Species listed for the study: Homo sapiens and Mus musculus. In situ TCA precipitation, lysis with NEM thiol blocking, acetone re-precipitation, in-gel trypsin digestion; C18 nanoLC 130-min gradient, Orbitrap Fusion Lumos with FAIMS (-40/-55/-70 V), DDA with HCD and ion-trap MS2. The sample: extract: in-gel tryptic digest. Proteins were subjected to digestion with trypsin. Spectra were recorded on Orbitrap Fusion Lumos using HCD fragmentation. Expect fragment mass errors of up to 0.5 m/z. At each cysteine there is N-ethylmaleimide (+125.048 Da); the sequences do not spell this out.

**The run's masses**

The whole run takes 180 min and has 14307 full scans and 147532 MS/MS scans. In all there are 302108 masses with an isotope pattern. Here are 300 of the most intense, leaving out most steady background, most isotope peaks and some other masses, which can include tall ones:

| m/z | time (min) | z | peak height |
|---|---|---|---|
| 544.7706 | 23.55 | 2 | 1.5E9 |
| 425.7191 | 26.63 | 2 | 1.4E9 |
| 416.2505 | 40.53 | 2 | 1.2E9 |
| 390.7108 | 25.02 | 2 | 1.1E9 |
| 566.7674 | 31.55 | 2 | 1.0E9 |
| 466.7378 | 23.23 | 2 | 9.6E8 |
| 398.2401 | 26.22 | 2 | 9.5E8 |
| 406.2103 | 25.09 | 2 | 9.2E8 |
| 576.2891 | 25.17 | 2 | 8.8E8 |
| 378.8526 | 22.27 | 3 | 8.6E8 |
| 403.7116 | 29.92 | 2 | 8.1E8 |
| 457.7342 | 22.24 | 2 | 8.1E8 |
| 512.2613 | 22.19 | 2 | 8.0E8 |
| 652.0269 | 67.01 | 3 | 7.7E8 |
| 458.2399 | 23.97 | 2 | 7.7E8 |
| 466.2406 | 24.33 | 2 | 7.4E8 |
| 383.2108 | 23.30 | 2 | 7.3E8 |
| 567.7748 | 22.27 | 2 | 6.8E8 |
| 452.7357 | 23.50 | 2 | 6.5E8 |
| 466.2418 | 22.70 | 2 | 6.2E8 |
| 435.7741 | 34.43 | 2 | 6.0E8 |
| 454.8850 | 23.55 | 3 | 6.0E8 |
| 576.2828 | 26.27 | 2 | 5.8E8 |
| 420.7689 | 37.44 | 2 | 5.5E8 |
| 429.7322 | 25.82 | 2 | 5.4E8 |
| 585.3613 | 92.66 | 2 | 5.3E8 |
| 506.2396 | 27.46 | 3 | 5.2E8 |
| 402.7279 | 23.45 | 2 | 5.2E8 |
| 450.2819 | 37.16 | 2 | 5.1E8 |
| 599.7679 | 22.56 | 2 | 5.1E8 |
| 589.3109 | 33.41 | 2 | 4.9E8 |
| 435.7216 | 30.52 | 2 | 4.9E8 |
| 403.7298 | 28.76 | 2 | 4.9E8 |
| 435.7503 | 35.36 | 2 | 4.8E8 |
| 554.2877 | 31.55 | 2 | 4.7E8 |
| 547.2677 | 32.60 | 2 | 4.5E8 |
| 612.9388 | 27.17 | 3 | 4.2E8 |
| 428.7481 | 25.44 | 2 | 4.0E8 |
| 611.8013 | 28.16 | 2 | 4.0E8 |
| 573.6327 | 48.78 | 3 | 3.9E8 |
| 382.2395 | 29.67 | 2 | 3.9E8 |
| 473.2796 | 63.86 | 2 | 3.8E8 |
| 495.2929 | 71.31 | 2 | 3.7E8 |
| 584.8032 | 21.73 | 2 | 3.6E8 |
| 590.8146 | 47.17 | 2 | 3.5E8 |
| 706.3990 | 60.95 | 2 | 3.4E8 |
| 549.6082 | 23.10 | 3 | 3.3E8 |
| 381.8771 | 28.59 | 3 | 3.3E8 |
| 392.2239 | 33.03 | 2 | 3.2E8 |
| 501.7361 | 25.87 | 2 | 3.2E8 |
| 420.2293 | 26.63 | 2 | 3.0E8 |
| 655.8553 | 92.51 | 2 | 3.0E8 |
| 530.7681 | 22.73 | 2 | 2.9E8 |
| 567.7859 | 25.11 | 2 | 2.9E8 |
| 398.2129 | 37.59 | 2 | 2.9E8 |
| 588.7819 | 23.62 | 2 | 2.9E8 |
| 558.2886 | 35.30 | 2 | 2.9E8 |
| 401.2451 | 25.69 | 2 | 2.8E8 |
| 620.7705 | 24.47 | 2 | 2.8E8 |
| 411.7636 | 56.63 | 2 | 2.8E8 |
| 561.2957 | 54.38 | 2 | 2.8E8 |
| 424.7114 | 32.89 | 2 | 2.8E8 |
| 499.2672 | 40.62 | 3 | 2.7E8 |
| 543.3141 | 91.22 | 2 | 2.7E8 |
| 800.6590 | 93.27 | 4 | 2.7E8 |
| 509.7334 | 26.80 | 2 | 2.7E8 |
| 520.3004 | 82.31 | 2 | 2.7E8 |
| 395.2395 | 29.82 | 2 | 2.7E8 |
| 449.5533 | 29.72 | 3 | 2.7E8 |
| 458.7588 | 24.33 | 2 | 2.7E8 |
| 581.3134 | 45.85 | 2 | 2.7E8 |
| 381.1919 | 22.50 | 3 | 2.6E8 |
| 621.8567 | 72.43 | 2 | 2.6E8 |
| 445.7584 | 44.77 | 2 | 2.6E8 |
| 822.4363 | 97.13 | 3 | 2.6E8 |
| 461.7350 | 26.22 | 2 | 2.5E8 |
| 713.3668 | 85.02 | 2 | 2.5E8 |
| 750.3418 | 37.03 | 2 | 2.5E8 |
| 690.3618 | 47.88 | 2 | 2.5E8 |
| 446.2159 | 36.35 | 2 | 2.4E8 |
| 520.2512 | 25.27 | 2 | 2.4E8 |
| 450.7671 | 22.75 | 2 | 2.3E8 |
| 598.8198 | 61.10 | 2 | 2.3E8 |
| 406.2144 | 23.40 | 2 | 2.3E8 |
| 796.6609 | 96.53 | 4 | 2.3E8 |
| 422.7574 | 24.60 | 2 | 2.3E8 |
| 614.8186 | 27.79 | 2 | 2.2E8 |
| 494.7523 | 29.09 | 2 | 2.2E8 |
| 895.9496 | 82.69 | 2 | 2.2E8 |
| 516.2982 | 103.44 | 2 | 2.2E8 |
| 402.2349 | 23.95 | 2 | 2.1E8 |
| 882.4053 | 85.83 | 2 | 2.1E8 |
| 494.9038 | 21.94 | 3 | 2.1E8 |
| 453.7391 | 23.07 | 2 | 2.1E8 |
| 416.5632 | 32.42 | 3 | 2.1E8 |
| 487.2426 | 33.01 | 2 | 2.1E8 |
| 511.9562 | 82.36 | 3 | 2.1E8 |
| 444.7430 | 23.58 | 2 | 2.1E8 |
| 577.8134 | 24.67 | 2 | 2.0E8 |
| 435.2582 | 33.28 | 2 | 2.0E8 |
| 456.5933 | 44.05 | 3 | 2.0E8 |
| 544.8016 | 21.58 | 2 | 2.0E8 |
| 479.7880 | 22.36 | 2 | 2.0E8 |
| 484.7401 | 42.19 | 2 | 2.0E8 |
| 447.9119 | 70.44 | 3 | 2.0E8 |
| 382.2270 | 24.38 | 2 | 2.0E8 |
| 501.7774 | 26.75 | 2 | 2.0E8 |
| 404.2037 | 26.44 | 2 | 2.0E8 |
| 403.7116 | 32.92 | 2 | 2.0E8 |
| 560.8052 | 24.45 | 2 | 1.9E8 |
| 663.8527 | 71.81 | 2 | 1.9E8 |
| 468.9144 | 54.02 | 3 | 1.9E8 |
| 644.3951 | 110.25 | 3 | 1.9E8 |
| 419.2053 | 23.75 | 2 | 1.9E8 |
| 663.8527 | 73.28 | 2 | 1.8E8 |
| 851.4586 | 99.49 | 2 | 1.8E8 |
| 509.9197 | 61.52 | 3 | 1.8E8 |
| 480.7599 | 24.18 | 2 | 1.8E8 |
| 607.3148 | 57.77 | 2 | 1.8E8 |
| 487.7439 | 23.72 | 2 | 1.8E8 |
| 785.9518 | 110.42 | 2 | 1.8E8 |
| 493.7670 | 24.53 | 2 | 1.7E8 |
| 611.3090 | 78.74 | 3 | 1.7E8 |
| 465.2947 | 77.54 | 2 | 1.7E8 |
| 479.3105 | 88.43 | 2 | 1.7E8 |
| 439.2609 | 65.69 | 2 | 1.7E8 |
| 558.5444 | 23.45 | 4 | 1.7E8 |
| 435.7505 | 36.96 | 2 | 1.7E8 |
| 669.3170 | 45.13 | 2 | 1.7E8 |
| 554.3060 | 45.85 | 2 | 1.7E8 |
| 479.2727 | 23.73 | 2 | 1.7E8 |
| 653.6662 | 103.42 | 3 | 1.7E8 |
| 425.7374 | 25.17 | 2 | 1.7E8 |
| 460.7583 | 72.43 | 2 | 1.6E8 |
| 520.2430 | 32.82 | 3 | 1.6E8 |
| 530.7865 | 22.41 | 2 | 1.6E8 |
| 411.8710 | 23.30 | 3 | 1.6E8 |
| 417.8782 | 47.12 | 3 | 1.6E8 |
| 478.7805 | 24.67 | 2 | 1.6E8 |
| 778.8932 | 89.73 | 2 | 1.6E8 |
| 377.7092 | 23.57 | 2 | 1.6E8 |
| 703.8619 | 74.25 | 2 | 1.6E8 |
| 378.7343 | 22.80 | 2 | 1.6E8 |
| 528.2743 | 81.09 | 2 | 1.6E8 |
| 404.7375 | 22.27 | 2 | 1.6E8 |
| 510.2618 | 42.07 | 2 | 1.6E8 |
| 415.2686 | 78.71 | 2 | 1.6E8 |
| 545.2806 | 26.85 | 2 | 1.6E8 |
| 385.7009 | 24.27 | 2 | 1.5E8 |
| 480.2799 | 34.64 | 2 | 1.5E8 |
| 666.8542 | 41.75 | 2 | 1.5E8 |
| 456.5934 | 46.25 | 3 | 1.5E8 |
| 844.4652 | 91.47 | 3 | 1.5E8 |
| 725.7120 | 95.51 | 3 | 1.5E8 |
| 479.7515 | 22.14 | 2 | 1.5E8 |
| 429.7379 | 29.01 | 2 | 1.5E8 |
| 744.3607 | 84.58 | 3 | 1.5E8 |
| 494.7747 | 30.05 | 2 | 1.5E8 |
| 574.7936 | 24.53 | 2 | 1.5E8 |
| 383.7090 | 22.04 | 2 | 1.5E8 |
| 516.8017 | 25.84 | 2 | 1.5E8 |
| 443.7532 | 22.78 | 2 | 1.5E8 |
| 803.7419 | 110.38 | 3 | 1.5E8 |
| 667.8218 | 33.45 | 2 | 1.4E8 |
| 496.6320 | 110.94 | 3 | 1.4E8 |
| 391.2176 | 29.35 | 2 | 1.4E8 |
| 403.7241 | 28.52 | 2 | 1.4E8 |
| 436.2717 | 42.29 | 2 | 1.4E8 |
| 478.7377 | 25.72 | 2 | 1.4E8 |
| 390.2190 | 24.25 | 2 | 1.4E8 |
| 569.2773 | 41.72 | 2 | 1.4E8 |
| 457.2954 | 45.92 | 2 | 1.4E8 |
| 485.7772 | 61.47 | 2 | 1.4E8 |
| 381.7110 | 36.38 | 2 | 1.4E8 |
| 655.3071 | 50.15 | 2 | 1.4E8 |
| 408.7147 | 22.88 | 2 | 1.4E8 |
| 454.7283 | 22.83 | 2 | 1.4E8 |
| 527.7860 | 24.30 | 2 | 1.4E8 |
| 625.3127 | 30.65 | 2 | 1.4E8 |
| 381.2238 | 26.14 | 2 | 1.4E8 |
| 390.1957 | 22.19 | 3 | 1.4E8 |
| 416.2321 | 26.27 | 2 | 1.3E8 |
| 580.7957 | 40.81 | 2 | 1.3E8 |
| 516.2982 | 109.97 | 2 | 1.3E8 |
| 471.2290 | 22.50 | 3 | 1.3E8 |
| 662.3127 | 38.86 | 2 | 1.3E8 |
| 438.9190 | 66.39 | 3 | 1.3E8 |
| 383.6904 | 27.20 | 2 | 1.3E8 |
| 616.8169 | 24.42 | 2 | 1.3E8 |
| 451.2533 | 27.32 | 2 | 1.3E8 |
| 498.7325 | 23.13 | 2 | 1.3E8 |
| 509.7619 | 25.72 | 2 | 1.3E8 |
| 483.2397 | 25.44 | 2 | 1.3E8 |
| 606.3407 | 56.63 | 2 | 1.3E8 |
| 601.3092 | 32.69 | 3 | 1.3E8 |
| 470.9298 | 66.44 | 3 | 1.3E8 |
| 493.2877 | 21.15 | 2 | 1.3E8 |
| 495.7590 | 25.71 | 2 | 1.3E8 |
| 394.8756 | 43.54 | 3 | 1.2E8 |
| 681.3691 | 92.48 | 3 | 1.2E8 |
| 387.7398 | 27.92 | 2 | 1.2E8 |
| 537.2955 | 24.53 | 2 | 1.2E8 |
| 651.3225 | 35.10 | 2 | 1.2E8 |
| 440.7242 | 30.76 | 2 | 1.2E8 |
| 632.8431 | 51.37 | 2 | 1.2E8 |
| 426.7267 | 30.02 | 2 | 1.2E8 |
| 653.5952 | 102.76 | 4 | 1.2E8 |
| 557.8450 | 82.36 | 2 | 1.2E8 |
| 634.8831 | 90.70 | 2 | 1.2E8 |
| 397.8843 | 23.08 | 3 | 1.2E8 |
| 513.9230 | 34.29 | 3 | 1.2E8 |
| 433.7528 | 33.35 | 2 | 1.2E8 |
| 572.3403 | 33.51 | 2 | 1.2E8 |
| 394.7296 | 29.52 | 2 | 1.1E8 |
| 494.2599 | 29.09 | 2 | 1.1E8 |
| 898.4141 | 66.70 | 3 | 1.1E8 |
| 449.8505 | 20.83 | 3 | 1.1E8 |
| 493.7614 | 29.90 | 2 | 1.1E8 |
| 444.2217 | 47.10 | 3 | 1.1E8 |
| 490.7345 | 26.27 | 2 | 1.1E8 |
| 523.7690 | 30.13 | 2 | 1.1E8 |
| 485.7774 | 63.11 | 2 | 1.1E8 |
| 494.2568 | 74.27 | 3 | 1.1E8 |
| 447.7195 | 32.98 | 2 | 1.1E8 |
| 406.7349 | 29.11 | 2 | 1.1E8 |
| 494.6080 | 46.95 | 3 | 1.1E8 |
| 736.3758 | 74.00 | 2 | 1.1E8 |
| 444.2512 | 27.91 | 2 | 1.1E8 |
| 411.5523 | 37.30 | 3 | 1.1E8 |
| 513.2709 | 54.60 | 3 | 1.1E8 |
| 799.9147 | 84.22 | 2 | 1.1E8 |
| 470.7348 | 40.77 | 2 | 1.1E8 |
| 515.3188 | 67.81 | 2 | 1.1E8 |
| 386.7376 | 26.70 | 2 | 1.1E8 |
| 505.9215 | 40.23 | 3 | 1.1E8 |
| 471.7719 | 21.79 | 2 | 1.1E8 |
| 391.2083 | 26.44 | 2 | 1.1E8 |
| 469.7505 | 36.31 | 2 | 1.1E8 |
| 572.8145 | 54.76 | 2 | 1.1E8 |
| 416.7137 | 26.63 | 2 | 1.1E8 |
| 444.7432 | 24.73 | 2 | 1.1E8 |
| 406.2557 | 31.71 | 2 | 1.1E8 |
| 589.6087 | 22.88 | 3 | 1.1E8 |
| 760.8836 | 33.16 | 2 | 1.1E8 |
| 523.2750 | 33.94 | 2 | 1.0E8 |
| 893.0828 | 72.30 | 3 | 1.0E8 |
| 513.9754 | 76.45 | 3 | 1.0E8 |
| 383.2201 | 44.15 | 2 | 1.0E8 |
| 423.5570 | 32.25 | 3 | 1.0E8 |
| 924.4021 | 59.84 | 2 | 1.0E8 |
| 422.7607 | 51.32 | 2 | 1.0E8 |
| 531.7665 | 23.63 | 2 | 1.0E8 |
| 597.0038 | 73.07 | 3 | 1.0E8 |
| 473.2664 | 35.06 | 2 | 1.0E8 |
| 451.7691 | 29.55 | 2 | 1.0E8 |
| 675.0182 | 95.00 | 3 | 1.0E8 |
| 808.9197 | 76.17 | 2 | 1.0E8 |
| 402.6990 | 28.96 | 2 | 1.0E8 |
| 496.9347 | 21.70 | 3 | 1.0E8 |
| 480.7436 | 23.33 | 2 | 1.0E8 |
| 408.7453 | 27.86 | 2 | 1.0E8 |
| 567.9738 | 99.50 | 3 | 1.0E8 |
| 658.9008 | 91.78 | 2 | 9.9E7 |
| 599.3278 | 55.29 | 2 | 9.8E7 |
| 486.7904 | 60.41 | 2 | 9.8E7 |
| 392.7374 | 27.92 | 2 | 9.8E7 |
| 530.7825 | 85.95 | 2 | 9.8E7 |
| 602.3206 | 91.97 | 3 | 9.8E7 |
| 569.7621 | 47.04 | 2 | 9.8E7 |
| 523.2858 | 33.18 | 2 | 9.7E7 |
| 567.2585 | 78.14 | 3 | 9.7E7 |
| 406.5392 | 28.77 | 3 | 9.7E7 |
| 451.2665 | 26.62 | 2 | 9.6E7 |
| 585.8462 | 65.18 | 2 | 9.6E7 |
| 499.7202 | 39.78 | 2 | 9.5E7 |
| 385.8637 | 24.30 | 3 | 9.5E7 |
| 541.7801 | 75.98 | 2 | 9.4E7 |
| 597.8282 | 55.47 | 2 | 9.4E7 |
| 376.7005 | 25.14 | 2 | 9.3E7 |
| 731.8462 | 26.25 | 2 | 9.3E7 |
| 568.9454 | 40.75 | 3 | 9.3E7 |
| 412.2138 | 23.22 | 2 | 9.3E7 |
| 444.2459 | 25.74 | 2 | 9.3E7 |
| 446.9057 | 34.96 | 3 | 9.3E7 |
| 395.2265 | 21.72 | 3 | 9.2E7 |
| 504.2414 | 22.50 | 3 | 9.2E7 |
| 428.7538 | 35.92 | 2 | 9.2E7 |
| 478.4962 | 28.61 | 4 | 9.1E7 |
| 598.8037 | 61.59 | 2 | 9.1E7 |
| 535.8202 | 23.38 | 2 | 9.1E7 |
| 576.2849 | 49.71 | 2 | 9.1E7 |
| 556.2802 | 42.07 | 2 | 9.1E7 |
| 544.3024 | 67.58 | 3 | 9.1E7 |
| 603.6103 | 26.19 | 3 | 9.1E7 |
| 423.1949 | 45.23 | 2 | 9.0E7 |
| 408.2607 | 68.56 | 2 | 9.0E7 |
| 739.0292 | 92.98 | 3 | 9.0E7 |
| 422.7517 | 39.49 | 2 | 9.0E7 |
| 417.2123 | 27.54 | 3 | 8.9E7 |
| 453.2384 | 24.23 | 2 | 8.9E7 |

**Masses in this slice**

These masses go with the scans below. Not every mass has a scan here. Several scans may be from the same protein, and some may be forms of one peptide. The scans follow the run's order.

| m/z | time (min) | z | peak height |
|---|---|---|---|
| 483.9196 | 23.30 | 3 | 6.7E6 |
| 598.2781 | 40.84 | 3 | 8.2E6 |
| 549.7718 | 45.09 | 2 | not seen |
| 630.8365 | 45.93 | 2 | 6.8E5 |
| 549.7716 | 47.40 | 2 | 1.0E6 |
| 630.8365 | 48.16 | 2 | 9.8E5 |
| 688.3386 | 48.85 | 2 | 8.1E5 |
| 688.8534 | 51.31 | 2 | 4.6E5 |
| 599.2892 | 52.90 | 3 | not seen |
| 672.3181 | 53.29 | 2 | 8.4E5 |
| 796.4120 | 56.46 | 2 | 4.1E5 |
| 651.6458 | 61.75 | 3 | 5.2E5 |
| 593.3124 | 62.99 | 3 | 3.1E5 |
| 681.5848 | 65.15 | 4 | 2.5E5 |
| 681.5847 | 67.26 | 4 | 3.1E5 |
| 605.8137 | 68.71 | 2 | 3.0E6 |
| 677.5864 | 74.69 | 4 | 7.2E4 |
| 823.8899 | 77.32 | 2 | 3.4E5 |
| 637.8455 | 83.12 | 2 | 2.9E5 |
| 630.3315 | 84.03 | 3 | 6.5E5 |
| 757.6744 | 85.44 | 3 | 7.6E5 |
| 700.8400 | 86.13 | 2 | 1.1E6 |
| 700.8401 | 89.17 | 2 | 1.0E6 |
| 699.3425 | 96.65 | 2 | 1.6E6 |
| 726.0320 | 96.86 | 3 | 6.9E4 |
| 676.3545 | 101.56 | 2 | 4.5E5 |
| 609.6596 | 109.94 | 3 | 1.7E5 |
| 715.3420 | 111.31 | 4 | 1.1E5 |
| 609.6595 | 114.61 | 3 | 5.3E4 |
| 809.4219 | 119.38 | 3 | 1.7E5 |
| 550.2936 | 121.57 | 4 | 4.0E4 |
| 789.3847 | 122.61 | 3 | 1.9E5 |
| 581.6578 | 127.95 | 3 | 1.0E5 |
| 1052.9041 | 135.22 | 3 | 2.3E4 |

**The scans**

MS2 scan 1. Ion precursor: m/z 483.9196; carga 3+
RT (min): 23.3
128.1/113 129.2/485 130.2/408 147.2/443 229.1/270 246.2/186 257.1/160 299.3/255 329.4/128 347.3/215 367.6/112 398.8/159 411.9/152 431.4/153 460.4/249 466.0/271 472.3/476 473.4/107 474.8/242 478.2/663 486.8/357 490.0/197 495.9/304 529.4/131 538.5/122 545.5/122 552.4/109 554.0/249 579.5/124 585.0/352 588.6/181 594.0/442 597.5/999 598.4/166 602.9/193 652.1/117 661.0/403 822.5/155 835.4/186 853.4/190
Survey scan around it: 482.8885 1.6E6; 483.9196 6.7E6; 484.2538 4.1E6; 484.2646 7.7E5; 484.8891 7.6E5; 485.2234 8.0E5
Peaks accounted for:
147.2: y1
246.2: y2
347.3: y9³⁺
822.5: b8
411.9: b8²⁺
460.4: b9²⁺
602.9: b11²⁺
129.2: y1-H2O
594.0: b11-H2O²⁺
478.2: prec-H2O³⁺
Candidates, best first: {"(ac)-VNVGEGSHPERVK": 0.65}

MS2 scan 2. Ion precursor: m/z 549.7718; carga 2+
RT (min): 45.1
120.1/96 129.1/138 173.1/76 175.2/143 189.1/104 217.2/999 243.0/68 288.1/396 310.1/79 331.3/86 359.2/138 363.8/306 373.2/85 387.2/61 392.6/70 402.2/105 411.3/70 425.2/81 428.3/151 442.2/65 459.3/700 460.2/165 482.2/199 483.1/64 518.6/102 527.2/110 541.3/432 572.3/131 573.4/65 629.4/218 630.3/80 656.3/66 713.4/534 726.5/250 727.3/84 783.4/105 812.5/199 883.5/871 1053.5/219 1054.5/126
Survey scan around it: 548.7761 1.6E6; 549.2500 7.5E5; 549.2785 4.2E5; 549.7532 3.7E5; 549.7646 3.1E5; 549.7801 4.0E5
Peaks accounted for:
175.2: y1
331.3: y3
402.2: y4
459.3: y5
572.3: y6
629.4: y7
726.5: y8
363.8: y8²⁺
783.4: y9
373.2: b3
527.2: b5
288.1: a2
460.2: y5+i
573.4: y6+i
630.3: y7+i
727.3: y8+i
Candidates, best first: {"CSGPGLGAGVR": 0.99}

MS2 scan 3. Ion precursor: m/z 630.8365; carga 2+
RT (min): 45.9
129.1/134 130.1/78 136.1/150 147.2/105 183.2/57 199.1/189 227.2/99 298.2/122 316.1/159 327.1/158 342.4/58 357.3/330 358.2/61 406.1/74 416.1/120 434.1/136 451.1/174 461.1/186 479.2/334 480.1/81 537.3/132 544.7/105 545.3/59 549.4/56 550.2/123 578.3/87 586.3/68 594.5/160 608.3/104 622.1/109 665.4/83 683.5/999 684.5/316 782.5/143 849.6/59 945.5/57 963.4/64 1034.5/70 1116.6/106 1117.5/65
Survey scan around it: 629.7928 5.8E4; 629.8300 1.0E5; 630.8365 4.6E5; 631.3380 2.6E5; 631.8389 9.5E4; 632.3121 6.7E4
Peaks accounted for:
147.2: y1
357.3: y3
586.3: y5
683.5: y6
342.4: y6²⁺
782.5: y7
945.5: y8
316.1: b2
479.2: b3
578.3: b4
129.1: y1-H2O
665.4: y6-H2O
298.2: b2-H2O
461.1: b3-H2O
451.1: a3
550.2: a4
622.1: prec-H2O²⁺
136.1: immonium Y
358.2: y3+i
480.1: b3+i
684.5: y6+i
Candidates, best first: {"CSYVPTKPIK": 0.99}

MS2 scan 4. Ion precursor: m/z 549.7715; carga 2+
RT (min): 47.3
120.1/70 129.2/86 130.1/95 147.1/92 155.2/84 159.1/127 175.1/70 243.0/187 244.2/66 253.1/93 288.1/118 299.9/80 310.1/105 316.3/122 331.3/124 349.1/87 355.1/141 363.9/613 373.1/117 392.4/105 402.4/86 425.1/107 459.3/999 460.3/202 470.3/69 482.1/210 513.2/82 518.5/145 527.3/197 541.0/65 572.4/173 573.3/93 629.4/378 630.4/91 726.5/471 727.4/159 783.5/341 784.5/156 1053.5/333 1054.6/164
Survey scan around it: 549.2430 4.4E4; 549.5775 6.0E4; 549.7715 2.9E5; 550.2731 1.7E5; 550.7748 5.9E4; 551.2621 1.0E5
Same precursor as scan 2, but 2 min later. Shared peaks include scan 2's y3, y4, y5, y6, y7, y8, y8²⁺ and y9.
Peaks accounted for:
175.1: y1
331.3: y3
402.4: y4
459.3: y5
572.4: y6
629.4: y7
726.5: y8
363.9: y8²⁺
783.5: y9
392.4: y9²⁺
373.1: b3
470.3: b4
527.3: b5
355.1: b3-H2O
288.1: a2
541.0: prec-H2O²⁺
460.3: y5+i
630.4: y7+i
727.4: y8+i
784.5: y9+i
Candidates, best first: {"CSGPGLGAGVR": 0.99}

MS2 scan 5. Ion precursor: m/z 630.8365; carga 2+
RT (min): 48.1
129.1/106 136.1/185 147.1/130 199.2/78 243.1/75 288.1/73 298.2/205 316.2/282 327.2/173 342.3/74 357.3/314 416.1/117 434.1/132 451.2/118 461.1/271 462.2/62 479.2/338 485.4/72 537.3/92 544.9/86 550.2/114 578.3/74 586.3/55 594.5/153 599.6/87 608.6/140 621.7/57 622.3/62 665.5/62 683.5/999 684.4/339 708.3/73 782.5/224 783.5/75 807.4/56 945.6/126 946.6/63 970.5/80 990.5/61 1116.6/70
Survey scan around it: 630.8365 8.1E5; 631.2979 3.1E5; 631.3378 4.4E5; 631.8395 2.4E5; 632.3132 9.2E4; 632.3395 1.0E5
Same precursor as scan 3, but 2 min later. Shared peaks include scan 3's b4, y1, y3, y5, y6, y6²⁺, y7 and y8.
Peaks accounted for:
147.1: y1
357.3: y3
485.4: y4
586.3: y5
683.5: y6
342.3: y6²⁺
782.5: y7
945.6: y8
316.2: b2
479.2: b3
578.3: b4
129.1: y1-H2O
665.5: y6-H2O
298.2: b2-H2O
461.1: b3-H2O
288.1: a2
451.2: a3
550.2: a4
136.1: immonium Y
462.2: b3-H2O+i
684.4: y6+i
783.5: y7+i
946.6: y8+i
Candidates, best first: {"CSYVPTKPIK": 0.99}

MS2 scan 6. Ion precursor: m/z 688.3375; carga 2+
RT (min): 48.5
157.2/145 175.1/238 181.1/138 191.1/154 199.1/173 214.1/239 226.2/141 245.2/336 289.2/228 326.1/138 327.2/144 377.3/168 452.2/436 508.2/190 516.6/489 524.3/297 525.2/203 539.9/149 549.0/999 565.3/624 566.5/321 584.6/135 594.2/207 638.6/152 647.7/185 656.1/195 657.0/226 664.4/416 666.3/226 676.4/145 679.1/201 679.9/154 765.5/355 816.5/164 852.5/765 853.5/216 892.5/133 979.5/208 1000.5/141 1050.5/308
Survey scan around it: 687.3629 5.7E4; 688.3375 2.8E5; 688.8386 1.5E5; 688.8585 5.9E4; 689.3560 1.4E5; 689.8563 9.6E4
Peaks accounted for:
175.1: y1
289.2: y2
452.2: y3
565.3: y4
664.4: y5
765.5: y6
852.5: y7
549.0: y9²⁺
584.6: y10²⁺
377.3: b4
524.3: b5
157.2: y1-H2O
539.9: y9-H2O²⁺
191.1: b2-H2O
594.2: b6-NH3
181.1: a2
853.5: y7+i
Candidates, best first: {"(pyro)-QPAPM(ox)STVLYNR": 0.99}

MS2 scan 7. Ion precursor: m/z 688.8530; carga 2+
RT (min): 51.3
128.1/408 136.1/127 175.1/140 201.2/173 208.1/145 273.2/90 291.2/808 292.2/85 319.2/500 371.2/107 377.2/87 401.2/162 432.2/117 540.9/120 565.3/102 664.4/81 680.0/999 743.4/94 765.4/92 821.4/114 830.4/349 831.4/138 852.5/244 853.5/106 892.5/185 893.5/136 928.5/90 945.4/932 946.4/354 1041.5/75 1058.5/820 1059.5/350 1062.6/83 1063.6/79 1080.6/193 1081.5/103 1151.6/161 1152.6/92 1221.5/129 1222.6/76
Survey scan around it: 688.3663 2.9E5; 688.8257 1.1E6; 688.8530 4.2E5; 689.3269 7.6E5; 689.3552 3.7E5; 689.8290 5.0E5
Against scan 6, the neutral mass is about 1.03 Da heavier. Recurring here: that scan's y1, y4, y5, y6 and y7.
Peaks accounted for:
175.1: y1
565.3: y4
664.4: y5
765.4: y6
852.5: y7
1080.6: y9
540.9: y9²⁺
1151.6: y10
1062.6: y9-H2O
208.1: b2-H2O
377.2: b4-NH3
680.0: prec-H2O²⁺
136.1: immonium Y
853.5: y7+i
1081.5: y9+i
1152.6: y10+i
Candidates, best first: {"QPAPMSTVLYNR": 0.99}

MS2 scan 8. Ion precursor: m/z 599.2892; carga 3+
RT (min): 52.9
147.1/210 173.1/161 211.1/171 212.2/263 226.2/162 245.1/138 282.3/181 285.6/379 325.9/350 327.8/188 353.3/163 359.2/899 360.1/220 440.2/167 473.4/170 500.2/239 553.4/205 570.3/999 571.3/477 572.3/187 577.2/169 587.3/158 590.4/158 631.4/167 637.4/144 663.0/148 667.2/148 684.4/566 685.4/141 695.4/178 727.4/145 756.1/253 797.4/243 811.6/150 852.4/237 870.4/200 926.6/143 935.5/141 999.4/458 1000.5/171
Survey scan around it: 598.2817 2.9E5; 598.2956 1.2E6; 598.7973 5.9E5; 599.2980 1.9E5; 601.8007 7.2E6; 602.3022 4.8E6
Peaks accounted for:
147.1: y1
359.2: y3
473.4: y4
570.3: y5
285.6: y5²⁺
684.4: y6
797.4: y7
926.6: y8
440.2: b3
553.4: b4
327.8: b5²⁺
870.4: b7
999.4: b8
500.2: b8²⁺
245.1: y2-NH3
852.4: b7-H2O
360.1: y3+i
571.3: y5+i
685.4: y6+i
1000.5: b8+i
Candidates, best first: {"(ac)-LM(ox)HLTSEELNPNPDK": 0.75}

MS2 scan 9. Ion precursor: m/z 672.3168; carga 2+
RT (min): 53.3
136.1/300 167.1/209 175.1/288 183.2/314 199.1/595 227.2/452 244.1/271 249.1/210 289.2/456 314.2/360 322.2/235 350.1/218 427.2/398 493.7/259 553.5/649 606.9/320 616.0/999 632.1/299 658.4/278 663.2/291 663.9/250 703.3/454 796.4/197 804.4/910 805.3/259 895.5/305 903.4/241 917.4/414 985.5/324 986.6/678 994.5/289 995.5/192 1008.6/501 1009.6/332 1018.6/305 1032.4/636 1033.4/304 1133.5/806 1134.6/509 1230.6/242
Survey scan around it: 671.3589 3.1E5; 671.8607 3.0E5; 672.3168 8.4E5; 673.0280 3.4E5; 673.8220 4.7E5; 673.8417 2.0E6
Peaks accounted for:
175.1: y1
289.2: y2
703.3: y5
804.4: y6
917.4: y7
1032.4: y8
1133.5: y9
1230.6: y10
616.0: y10²⁺
427.2: b4
183.2: a2
663.2: prec-H2O²⁺
805.3: y6+i
1033.4: y8+i
1134.6: y9+i
Candidates, best first: {"LPTDLTACDNR": 0.99}

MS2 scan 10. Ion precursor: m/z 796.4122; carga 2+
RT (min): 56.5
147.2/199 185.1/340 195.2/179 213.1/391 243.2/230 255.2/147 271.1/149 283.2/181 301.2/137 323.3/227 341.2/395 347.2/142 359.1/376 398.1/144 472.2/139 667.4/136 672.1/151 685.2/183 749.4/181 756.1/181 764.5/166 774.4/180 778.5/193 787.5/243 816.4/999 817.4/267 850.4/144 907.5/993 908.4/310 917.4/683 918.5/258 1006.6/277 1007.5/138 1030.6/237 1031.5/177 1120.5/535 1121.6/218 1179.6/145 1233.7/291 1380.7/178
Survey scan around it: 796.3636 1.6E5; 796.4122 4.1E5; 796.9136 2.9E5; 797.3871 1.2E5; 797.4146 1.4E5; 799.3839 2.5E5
Peaks accounted for:
147.2: y1
347.2: y3
749.4: y7
850.4: y8
907.5: y9
1006.6: y10
1120.5: y11
1233.7: y12
359.1: b3
472.2: b4
685.2: b6
1031.5: b10
243.2: y2-NH3
213.1: b2-H2O
341.2: b3-H2O
667.4: b6-H2O
787.5: prec-H2O²⁺
908.4: y9+i
1007.5: y10+i
1121.6: y11+i
Candidates, best first: {"(ac)-TSQLNVGTSTDVSLK": 0.85}

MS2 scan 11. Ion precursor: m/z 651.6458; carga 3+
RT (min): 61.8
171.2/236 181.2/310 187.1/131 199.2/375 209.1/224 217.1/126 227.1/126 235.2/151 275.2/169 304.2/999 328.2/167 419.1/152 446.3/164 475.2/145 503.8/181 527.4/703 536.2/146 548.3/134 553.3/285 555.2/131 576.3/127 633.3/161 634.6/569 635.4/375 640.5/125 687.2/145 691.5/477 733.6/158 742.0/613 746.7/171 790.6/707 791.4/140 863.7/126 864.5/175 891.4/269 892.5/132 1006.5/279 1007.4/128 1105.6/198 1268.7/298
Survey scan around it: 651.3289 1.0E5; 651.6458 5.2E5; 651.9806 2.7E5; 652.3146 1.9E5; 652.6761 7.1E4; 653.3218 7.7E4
Peaks accounted for:
304.2: y2
419.1: y3
548.3: y4
891.4: y7
446.3: y7²⁺
1006.5: y8
503.8: y8²⁺
1105.6: y9
553.3: y9²⁺
1268.7: y10
634.6: y10²⁺
691.5: y11²⁺
742.0: y12²⁺
790.6: y13²⁺
527.4: y13³⁺
576.3: y14³⁺
227.1: b2
209.1: b2-H2O
199.2: a2
892.5: y7+i
1007.4: y8+i
Candidates, best first: {"EPFPTIYVDSQKEN(deam)ER": 0.99}

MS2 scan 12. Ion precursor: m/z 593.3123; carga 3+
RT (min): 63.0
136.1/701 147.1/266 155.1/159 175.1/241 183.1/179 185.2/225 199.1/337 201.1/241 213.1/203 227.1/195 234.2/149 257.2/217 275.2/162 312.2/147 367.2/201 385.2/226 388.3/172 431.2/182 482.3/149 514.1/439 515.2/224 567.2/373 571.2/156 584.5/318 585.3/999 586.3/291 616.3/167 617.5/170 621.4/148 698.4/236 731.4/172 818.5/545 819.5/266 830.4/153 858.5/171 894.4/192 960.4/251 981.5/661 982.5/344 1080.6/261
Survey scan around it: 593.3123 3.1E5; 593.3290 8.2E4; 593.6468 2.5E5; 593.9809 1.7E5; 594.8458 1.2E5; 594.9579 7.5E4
Peaks accounted for:
147.1: y1
275.2: y2
388.3: y3
616.3: y5
731.4: y6
818.5: y7
981.5: y8
1080.6: y9
155.1: b2
385.2: b4
514.1: b5
585.3: b6
698.4: b7
960.4: b9
257.2: y2-H2O
482.3: y8-H2O²⁺
367.2: b4-H2O
567.2: b6-H2O
136.1: immonium Y
586.3: b6+i
819.5: y7+i
982.5: y8+i
Candidates, best first: {"(+26)-AGTEEAIVYSDIDLKK": 0.90}

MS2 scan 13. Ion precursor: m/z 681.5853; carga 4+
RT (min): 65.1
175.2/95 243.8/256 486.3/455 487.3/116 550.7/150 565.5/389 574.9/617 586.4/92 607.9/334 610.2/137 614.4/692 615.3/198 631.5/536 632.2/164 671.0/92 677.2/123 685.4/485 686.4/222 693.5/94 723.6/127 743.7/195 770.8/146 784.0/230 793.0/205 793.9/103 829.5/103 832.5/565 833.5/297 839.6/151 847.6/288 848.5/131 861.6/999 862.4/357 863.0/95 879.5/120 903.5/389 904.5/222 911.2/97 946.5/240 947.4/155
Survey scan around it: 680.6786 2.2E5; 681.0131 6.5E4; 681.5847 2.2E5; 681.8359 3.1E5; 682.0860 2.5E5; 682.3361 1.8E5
Peaks accounted for:
175.2: y1
486.3: y4
243.8: y4²⁺
614.4: y6
685.4: y7
832.5: y8
903.5: y9
793.0: b13²⁺
861.6: b14²⁺
574.9: b14³⁺
911.2: b15²⁺
607.9: b15³⁺
946.5: b16²⁺
631.5: b16³⁺
784.0: b13-H2O²⁺
677.2: prec-H2O⁴⁺
487.3: y4+i
615.3: y6+i
686.4: y7+i
833.5: y8+i
904.5: y9+i
Candidates, best first: {"CTYRPAM(ox)EGPHTVHVAFAGAPITR": 0.90}

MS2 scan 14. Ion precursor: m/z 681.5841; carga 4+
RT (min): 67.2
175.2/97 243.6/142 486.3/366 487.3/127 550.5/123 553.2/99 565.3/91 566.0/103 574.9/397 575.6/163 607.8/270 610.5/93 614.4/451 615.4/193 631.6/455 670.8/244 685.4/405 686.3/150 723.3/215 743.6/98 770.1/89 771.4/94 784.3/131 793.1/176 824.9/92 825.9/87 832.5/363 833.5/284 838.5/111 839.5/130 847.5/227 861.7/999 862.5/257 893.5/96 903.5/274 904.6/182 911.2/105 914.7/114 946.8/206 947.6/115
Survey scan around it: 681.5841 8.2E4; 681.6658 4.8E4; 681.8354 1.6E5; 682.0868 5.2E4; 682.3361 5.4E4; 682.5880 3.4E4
Same precursor as scan 13, but 2 min later. Recurring here: that scan's b16³⁺, y1, y4, y4²⁺, y6, y7, y8 and y9.
Peaks accounted for:
175.2: y1
486.3: y4
243.6: y4²⁺
614.4: y6
685.4: y7
832.5: y8
903.5: y9
670.8: y13²⁺
743.6: b12²⁺
793.1: b13²⁺
861.7: b14²⁺
574.9: b14³⁺
911.2: b15²⁺
607.8: b15³⁺
946.8: b16²⁺
631.6: b16³⁺
723.3: b19³⁺
487.3: y4+i
615.4: y6+i
686.3: y7+i
904.6: y9+i
Candidates, best first: {"CTYRPAM(ox)EGPHTVHVAFAGAPITR": 0.99}

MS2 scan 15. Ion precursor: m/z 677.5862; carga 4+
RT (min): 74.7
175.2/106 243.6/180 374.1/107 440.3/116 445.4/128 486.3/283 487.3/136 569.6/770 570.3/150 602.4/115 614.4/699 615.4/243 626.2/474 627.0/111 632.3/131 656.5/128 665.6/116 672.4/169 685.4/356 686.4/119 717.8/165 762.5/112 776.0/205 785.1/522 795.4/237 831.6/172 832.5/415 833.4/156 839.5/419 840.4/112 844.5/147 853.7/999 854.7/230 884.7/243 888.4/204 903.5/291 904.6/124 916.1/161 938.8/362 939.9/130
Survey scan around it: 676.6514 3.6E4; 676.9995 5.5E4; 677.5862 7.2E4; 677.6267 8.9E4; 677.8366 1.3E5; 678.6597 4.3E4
Compared with scan 14, this peptide measures about 15.99 Da lighter. The peaks in common include that scan's y1, y4, y6, y7, y8 and y9. Moved by the same mass, divided by the ion's charge: scan 14's b13²⁺ to 785.1, b14²⁺ to 853.7, b14³⁺ to 569.6, b16²⁺ to 938.8, b16³⁺ to 626.2.
Peaks accounted for:
175.2: y1
486.3: y4
614.4: y6
685.4: y7
832.5: y8
903.5: y9
785.1: b13²⁺
853.7: b14²⁺
569.6: b14³⁺
938.8: b16²⁺
626.2: b16³⁺
717.8: b19³⁺
632.3: b4-NH3
776.0: b13-H2O²⁺
844.5: b14-H2O²⁺
615.4: y6+i
686.4: y7+i
833.4: y8+i
904.6: y9+i
Candidates, best first: {"CTYRPAMEGPHTVHVAFAGAPITR": 0.90}

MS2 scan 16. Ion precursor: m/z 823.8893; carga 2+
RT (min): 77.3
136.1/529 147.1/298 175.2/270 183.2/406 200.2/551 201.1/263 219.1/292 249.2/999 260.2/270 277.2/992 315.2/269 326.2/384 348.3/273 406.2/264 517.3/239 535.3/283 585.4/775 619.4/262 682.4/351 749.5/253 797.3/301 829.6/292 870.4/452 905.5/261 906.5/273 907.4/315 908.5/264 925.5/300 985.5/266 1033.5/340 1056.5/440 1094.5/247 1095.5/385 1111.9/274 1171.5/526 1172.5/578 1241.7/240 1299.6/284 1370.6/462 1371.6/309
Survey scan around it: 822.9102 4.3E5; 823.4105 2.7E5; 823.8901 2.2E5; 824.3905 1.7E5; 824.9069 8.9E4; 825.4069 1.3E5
Peaks accounted for:
147.1: y1
260.2: y2
585.4: y5
870.4: y7
985.5: y8
1056.5: y9
1171.5: y10
1299.6: y11
1370.6: y12
277.2: b2
348.3: b3
249.2: a2
136.1: immonium Y
1371.6: y12+i
Candidates, best first: {"LYAQDADGCPIDIK": 0.99}

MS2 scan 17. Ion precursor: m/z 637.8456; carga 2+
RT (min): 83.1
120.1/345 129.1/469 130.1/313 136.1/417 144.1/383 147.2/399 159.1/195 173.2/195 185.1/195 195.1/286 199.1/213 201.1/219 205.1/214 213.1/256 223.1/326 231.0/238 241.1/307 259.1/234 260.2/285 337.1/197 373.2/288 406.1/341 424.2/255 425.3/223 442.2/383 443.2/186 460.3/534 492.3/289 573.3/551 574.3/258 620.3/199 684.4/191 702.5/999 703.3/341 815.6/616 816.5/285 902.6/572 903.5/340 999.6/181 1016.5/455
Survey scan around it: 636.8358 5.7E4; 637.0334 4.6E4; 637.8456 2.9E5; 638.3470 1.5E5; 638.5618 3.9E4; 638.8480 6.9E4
Peaks accounted for:
147.2: y1
260.2: y2
702.5: y6
815.6: y7
902.6: y8
1016.5: y9
259.1: b2
129.1: y1-H2O
999.6: y9-NH3
241.1: b2-H2O
442.2: b4-H2O
144.1: a1
231.0: a2
373.2: b3 or y3
460.3: b4 or y4
573.3: y5 or b5
684.4: b6-H2O or y6-H2O
703.3: y6+i
816.5: y7+i
903.5: y8+i
Candidates, best first: {"(ac)-ESNSLEISLIK": 0.70}

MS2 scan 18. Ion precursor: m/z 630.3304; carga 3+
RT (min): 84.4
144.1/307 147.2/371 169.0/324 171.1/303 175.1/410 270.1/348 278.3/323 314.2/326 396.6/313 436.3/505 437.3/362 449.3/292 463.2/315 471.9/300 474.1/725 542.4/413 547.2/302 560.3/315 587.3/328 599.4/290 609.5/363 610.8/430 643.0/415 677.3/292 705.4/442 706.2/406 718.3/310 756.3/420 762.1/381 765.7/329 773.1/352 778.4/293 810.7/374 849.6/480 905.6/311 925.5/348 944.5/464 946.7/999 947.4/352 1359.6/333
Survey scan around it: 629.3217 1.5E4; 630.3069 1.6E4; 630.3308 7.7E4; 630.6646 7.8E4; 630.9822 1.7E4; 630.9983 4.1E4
Peaks accounted for:
147.2: y1
278.3: y2
436.3: y4
778.4: y8
849.6: y9
946.7: y10
474.1: y10²⁺
718.3: y14²⁺
705.4: b5
314.2: a2
Candidates, best first: {"CIIHLHTPATAAVSAMK": 0.99}

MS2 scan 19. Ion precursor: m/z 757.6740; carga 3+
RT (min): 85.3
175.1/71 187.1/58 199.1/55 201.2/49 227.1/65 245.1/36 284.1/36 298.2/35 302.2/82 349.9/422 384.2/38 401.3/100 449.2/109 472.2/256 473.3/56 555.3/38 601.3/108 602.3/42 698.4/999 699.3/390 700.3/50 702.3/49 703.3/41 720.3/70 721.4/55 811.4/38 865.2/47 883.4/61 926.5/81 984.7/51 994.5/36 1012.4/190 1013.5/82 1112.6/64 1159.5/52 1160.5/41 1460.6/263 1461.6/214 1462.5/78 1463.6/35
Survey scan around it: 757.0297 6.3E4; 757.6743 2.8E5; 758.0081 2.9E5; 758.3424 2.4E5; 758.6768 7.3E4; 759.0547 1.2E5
Peaks accounted for:
175.1: y1
401.3: y3
201.2: y3²⁺
601.3: y5
698.4: y6
349.9: y6²⁺
811.4: y7
926.5: y8
1112.6: y10
720.3: b6
883.4: b7
1012.4: b8
1159.5: b9
1460.6: b12
984.7: b17²⁺
384.2: y3-NH3
555.3: b5-H2O
702.3: b6-H2O
994.5: b8-H2O
472.2: y4 or b4
602.3: y5+i
699.3: y6+i
1013.5: b8+i
1160.5: b9+i
1461.6: b12+i
Candidates, best first: {"(ac)-KEDGTFYEFGEDIPEAPER": 0.70}

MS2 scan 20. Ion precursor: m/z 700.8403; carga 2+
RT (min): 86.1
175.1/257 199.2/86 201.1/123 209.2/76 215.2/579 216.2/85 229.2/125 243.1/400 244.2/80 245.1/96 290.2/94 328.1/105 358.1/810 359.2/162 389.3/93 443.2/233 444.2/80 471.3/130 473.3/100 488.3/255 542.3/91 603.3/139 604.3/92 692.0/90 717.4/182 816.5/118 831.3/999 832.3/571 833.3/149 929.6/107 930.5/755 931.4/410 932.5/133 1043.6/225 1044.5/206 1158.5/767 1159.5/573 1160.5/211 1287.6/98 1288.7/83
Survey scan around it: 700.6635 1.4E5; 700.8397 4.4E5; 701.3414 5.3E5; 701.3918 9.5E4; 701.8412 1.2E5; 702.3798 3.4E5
Peaks accounted for:
175.1: y1
290.2: y2
389.3: y3
488.3: y4
603.3: y5
831.3: y6
930.5: y7
1043.6: y8
1158.5: y9
1287.6: y10
243.1: b2
358.1: b3
471.3: b4
215.2: a2
443.2: a4
542.3: a5
692.0: prec-H2O²⁺
359.2: b3+i
832.3: y6+i
931.4: y7+i
1159.5: y9+i
1288.7: y10+i
Candidates, best first: {"LEDLVCDVVDR": 0.99}

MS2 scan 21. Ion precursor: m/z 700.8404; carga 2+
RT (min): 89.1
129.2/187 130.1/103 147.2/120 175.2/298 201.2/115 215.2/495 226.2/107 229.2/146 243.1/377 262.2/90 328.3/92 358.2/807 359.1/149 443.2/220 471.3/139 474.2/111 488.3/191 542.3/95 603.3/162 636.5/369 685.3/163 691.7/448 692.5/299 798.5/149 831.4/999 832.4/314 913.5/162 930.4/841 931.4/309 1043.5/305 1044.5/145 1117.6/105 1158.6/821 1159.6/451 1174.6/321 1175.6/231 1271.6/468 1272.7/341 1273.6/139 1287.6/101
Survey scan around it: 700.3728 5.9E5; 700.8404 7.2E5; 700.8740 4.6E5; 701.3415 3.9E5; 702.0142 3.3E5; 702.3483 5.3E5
The same precursor as scan 20, but 3 min later. The peaks in common include scan 20's y1, y4, y5, y6, y7, y8, y9 and y10.
Peaks accounted for:
175.2: y1
488.3: y4
603.3: y5
831.4: y6
930.4: y7
1043.5: y8
1158.6: y9
1287.6: y10
243.1: b2
358.2: b3
471.3: b4
798.5: b6
215.2: a2
443.2: a4
913.5: b7 or y7-NH3
691.7: prec-H2O²⁺
359.1: b3+i
832.4: y6+i
931.4: y7+i
1044.5: y8+i
1159.6: y9+i
Candidates, best first: {"LEDLVCDVVDR": 0.99}

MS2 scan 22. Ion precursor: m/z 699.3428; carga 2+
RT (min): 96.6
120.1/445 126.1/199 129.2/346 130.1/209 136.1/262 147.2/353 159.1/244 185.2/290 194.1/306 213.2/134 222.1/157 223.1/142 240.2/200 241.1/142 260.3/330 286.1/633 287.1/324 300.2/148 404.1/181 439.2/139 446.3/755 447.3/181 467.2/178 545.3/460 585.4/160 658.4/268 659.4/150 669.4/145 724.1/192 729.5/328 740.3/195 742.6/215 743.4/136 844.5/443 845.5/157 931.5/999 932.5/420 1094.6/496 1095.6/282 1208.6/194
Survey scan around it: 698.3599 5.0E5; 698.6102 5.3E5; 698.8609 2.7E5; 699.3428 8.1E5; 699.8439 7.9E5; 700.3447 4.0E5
Peaks accounted for:
147.2: y1
260.3: y2
446.3: y3
545.3: y4
658.4: y5
729.5: y6
844.5: y7
931.5: y8
1094.6: y9
1208.6: y10
467.2: b3
669.4: b5
740.3: b6
129.2: y1-H2O
286.1: b2-H2O
439.2: a3
136.1: immonium Y
159.1: immonium W
447.3: y3+i
659.4: y5+i
845.5: y7+i
932.5: y8+i
1095.6: y9+i
Candidates, best first: {"(ac)-M(ox)NYSDAIVWLK": 0.85}

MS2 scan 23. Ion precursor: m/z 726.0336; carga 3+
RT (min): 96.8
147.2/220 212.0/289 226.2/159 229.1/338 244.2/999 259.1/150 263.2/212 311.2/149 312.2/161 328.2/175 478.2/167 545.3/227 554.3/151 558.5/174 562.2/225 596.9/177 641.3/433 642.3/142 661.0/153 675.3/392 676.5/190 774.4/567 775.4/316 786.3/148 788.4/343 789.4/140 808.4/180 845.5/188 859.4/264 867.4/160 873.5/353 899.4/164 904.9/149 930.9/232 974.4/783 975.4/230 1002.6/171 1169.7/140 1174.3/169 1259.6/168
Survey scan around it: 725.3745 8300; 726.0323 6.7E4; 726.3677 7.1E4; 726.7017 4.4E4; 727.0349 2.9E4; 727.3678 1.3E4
Peaks accounted for:
147.2: y1
244.2: y2
229.1: y4²⁺
554.3: y5
641.3: y6
788.4: y7
974.4: y9
808.4: y15²⁺
328.2: b3
562.2: b5
675.3: b6
774.4: b7
873.5: b8
1002.6: b9
1259.6: b12
226.2: y2-H2O
899.4: y8-H2O
845.5: a8
642.3: y6+i
676.5: b6+i
775.4: b7+i
789.4: y7+i
975.4: y9+i
Candidates, best first: {"TPESFIVVEEAGEFSPNVPK": 0.99}

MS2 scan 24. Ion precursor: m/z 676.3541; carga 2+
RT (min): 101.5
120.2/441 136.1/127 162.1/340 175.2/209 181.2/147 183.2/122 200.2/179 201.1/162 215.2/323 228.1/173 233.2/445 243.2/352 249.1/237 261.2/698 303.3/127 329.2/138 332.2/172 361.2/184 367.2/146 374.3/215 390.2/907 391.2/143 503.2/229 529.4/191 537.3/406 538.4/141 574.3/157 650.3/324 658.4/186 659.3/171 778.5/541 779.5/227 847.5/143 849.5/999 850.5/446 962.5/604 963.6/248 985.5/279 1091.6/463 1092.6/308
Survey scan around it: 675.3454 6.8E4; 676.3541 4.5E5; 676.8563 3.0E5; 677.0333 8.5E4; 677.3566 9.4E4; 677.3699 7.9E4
Peaks accounted for:
175.2: y1
303.3: y2
374.3: y3
537.3: y4
650.3: y5
778.5: y6
849.5: y7
962.5: y8
1091.6: y9
261.2: b2
390.2: b3
503.2: b4
574.3: b5
243.2: b2-H2O
162.1: a1
233.2: a2
120.2: immonium F
136.1: immonium Y
391.2: b3+i
538.4: y4+i
779.5: y6+i
850.5: y7+i
963.6: y8+i
1092.6: y9+i
Candidates, best first: {"(ac)-FAELAQIYAQR": 0.85}

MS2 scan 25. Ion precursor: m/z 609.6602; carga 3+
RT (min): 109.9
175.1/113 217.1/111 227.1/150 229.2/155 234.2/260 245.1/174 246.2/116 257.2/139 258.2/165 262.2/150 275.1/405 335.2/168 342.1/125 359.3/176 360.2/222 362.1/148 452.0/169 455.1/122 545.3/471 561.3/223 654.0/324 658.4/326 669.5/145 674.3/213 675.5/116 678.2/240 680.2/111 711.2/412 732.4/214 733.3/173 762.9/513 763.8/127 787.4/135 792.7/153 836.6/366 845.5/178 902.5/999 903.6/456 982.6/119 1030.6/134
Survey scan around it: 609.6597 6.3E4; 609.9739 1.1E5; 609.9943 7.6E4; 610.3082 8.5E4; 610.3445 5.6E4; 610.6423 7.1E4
Peaks accounted for:
234.2: y2
335.2: y3
561.3: y5
732.4: y7
845.5: y8
678.2: y13²⁺
762.9: y15²⁺
836.6: y16²⁺
360.2: b3
217.1: y2-NH3
658.4: y6-NH3
342.1: b3-H2O
275.1: a2
982.6: y9 or b9
Candidates, best first: {"(ac)-IFGIADDAHIGNLLTSK": 0.85}

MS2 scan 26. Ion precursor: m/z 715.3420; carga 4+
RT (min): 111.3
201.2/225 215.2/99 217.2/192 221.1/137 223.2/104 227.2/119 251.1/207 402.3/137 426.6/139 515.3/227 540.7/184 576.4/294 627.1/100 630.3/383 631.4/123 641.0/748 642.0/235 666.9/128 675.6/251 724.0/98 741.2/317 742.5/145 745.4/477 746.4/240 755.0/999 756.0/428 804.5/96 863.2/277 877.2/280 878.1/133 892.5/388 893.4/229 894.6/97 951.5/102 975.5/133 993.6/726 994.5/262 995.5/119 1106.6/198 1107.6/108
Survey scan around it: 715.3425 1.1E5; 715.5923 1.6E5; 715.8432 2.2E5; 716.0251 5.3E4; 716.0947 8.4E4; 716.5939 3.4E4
Peaks accounted for:
402.3: y3
515.3: y4
630.3: y5
745.4: y6
892.5: y7
993.6: y8
1106.6: y9
251.1: b2
951.5: b8
540.7: b9²⁺
576.4: b10²⁺
641.0: b11²⁺
755.0: b12²⁺
877.2: b14²⁺
666.9: y11-H2O²⁺
223.2: a2
631.4: y5+i
746.4: y6+i
893.4: y7+i
994.5: y8+i
1107.6: y9+i
Candidates, best first: {"HLAEYTHVEAECPFLTFDDLLNR": 0.99}

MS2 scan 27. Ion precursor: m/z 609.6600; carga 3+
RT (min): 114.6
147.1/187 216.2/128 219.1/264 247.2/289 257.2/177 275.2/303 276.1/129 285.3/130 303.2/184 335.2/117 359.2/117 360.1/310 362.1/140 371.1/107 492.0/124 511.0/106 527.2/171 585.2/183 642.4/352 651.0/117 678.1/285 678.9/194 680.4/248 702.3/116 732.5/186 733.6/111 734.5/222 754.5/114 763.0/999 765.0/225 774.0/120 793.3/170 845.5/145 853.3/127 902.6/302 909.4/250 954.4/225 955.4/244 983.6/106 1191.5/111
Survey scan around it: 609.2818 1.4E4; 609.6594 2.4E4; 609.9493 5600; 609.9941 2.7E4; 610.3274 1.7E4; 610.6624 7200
Same precursor as scan 25, but 5 min later. Shared peaks include that scan's b3, y3, y7, y13²⁺ and y15²⁺.
Peaks accounted for:
147.1: y1
335.2: y3
732.5: y7
527.2: y10²⁺
585.2: y11²⁺
642.4: y12²⁺
678.1: y13²⁺
734.5: y14²⁺
763.0: y15²⁺
303.2: b2
360.1: b3
275.2: a2
492.0: y9²⁺ or b9²⁺
845.5: y8 or b8
733.6: y7+i
Candidates, best first: {"(ac)-IFGIADDAHIGNLLTSK": 0.80}

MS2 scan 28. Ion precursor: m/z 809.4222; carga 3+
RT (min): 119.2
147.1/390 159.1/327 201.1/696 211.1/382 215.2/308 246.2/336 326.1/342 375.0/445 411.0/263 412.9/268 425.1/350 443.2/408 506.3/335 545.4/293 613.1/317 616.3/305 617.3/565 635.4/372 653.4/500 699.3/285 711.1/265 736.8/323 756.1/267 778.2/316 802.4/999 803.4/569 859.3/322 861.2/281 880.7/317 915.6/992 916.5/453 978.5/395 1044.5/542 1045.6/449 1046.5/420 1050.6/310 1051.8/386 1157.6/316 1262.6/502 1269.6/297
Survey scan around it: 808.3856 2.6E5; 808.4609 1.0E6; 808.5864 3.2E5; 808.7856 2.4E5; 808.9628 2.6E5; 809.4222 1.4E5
Peaks accounted for:
147.1: y1
246.2: y2
545.4: y5
616.3: y6
802.4: y8
915.6: y9
1044.5: y10
201.1: b2
443.2: b4
653.4: b6
978.5: b8
1269.6: b10
635.4: b10²⁺
756.1: b12²⁺
1157.6: y11 or y20²⁺
803.4: y8+i
916.5: y9+i
1045.6: y10+i
Candidates, best first: {"LSLEPLPCYQLELDAAVAEVK": 0.99}

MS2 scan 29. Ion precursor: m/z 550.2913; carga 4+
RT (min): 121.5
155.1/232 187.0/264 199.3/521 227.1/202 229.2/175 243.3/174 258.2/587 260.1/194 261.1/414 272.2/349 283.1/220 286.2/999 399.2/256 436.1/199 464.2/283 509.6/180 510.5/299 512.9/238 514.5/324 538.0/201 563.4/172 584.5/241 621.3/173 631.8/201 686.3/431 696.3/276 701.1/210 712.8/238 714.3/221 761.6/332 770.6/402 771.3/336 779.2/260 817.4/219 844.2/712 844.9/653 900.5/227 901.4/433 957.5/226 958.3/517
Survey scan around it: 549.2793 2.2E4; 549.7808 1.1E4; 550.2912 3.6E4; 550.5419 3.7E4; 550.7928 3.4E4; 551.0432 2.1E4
Peaks accounted for:
260.1: y2
510.5: y4
696.3: y5
631.8: y10²⁺
712.8: y11²⁺
770.6: y12²⁺
844.2: y13²⁺
900.5: y14²⁺
957.5: y15²⁺
286.2: b2
399.2: b3
844.9: b13²⁺
686.3: b11-H2O²⁺
258.2: a2
Candidates, best first: {"VWLLFDYAEHDLWHIIK": 0.99}

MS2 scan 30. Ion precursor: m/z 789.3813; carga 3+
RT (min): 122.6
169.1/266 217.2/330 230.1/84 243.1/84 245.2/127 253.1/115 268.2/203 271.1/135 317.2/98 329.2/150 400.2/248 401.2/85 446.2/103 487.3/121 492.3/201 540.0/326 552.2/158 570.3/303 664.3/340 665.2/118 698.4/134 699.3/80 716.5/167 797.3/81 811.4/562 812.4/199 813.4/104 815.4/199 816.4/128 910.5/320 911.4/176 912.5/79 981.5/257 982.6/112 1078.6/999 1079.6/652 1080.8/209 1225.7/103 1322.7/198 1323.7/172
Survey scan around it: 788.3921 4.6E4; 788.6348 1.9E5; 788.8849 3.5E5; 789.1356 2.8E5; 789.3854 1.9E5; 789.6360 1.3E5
Peaks accounted for:
492.3: y4
664.3: y6
811.4: y7
910.5: y8
981.5: y9
1078.6: y10
540.0: y10²⁺
1225.7: y11
1322.7: y12
271.1: b2
400.2: b3
487.3: b4
815.4: b7
253.1: b2-H2O
570.3: b5-H2O
698.4: b6-H2O
797.3: b7-H2O
243.1: a2
401.2: b3+i
665.2: y6+i
812.4: y7+i
816.4: b7+i
982.6: y9+i
1079.6: y10+i
1323.7: y12+i
Candidates, best first: {"(ac)-VEESTQVGGDPFPAVFGDFLGR": 0.90}

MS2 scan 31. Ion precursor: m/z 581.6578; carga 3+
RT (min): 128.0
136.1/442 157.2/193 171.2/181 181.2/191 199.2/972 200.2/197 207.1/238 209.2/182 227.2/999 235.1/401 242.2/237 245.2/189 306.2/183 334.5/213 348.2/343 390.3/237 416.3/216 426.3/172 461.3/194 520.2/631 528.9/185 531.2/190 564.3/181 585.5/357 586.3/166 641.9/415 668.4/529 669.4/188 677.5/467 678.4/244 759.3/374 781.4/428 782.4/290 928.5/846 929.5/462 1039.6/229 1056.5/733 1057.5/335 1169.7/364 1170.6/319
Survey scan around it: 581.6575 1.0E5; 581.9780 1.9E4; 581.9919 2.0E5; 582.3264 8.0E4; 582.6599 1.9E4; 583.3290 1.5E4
Peaks accounted for:
416.3: y3
531.2: y4
668.4: y5
781.4: y6
928.5: y7
1056.5: y8
528.9: y8²⁺
1169.7: y9
585.5: y9²⁺
641.9: y10²⁺
677.5: y11²⁺
759.3: y12²⁺
227.2: b2
390.3: b3
461.3: b4
157.2: y1-H2O
209.2: b2-H2O
199.2: a2
136.1: immonium Y
929.5: y7+i
1057.5: y8+i
1170.6: y9+i
Candidates, best first: {"(ac)-LAYAIIQFLHDQLR": 0.65}

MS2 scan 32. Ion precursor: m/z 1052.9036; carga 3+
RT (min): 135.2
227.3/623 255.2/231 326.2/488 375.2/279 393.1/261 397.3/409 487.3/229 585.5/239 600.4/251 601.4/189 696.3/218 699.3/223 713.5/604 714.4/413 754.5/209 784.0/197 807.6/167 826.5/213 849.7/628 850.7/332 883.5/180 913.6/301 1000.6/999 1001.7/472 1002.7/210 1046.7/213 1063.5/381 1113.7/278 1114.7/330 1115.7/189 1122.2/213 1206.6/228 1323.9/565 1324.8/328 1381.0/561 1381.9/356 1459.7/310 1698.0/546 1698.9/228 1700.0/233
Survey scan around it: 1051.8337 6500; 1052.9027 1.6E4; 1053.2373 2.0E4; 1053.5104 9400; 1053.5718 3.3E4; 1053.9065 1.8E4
Peaks accounted for:
375.2: y3
713.5: y6
826.5: y7
913.6: y8
1000.6: y9
1113.7: y10
1323.9: y12
1698.0: y16
849.7: y16²⁺
255.2: b2
326.2: b3
397.3: b4
754.5: b7
883.5: b8
1459.7: b13
807.6: b15²⁺
227.3: a2
1381.0: y25²⁺ or y13
1001.7: y9+i
1324.8: y12+i
1698.9: y16+i
Candidates, best first: {"(ac)-LVAAPLFELYDNAPGYGPIISSLPQLLSR": 0.70}

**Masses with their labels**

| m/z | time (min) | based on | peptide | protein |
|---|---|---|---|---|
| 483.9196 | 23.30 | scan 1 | (ac)-VNVGEGSHPERVK (uncertain) | FLNC, if the peptide is right |
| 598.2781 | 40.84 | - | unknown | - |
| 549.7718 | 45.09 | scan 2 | CSGPGLGAGVR | FLNC |
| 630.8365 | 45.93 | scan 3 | CSYVPTKPIK | FLNC |
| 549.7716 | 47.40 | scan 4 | CSGPGLGAGVR | FLNC |
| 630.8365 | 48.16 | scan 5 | CSYVPTKPIK | FLNC |
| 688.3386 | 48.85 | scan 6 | (pyro)-QPAPM(ox)STVLYNR | NUDCD1 |
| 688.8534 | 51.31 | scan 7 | QPAPMSTVLYNR | NUDCD1 |
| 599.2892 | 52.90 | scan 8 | (ac)-LM(ox)HLTSEELNPNPDK (uncertain) | NUDCD1, if the peptide is right |
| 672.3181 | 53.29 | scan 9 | LPTDLTACDNR | NUDCD1 |
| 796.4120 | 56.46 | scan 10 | (ac)-TSQLNVGTSTDVSLK | FLNC |
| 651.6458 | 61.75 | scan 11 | EPFPTIYVDSQKEN(deam)ER | NARS1 |
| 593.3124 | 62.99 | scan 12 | (+26)-AGTEEAIVYSDIDLKK | NIT2 |
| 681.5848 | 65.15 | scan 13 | CTYRPAM(ox)EGPHTVHVAFAGAPITR | FLNC |
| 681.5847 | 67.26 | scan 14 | CTYRPAM(ox)EGPHTVHVAFAGAPITR | FLNC |
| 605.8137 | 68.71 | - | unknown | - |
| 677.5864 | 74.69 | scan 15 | CTYRPAMEGPHTVHVAFAGAPITR | FLNC |
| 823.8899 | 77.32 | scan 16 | LYAQDADGCPIDIK | FLNC |
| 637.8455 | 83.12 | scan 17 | (ac)-ESNSLEISLIK (uncertain) | NUDCD1, if the peptide is right |
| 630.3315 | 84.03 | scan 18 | CIIHLHTPATAAVSAMK | ADD2 |
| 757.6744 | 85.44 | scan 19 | (ac)-KEDGTFYEFGEDIPEAPER (uncertain) | NARS1, if the peptide is right |
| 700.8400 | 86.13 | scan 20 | LEDLVCDVVDR | NARS1 |
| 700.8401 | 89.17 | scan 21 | LEDLVCDVVDR | NARS1 |
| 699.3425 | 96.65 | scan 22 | (ac)-M(ox)NYSDAIVWLK | NARS1 |
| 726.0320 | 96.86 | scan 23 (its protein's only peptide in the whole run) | TPESFIVVEEAGEFSPNVPK | PTPN22 (rests on one peptide) |
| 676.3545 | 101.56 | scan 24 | (ac)-FAELAQIYAQR | NIT2 |
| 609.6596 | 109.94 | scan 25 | (ac)-IFGIADDAHIGNLLTSK | DPY19L1 |
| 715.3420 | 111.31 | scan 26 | HLAEYTHVEAECPFLTFDDLLNR | NARS1 |
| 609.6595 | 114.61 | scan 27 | (ac)-IFGIADDAHIGNLLTSK (uncertain) | DPY19L1, if the peptide is right |
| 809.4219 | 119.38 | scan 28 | LSLEPLPCYQLELDAAVAEVK | NUDCD1 |
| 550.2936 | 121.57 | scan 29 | VWLLFDYAEHDLWHIIK | CDK8 (or a close relative) |
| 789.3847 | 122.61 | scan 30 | (ac)-VEESTQVGGDPFPAVFGDFLGR | FLNC |
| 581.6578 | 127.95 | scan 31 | (ac)-LAYAIIQFLHDQLR (uncertain) | SGTA, if the peptide is right |
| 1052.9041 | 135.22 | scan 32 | (ac)-LVAAPLFELYDNAPGYGPIISSLPQLLSR (uncertain) | NUDT21, if the peptide is right |

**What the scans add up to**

- Scans 2, 3, 4, 5, 10, 13, 14, 15, 16 and 30: 6 peptides of Filamin-C (FLNC, Q14315, Homo sapiens). These scans cover residues 438-461, 704-717, 728-737, 1448-1458, 1954-1968 and 2207-2228 of its 2725 residues. Scan 1 may belong here too.
- Scans 6, 7, 9 and 28: 3 peptides of NudC domain-containing protein 1 (NUDCD1, Q96RS6, Homo sapiens). These scans cover residues 25-45, 104-114 and 522-533 of its 583 residues. Scans 8 and 17 may belong here too.
- Scans 11, 20, 21, 22 and 26: 4 peptides of Asparagine--tRNA ligase, cytoplasmic (NARS1, O43776, Homo sapiens). These scans cover residues 39-54, 331-364 and 391-401 of its 548 residues. Scan 19 may belong here too.
- Scans 12 and 24: 2 peptides of Omega-amidase NIT2 (NIT2, Q9NQR4, Homo sapiens). These scans cover residues 158-168 and 235-250 of its 276 residues.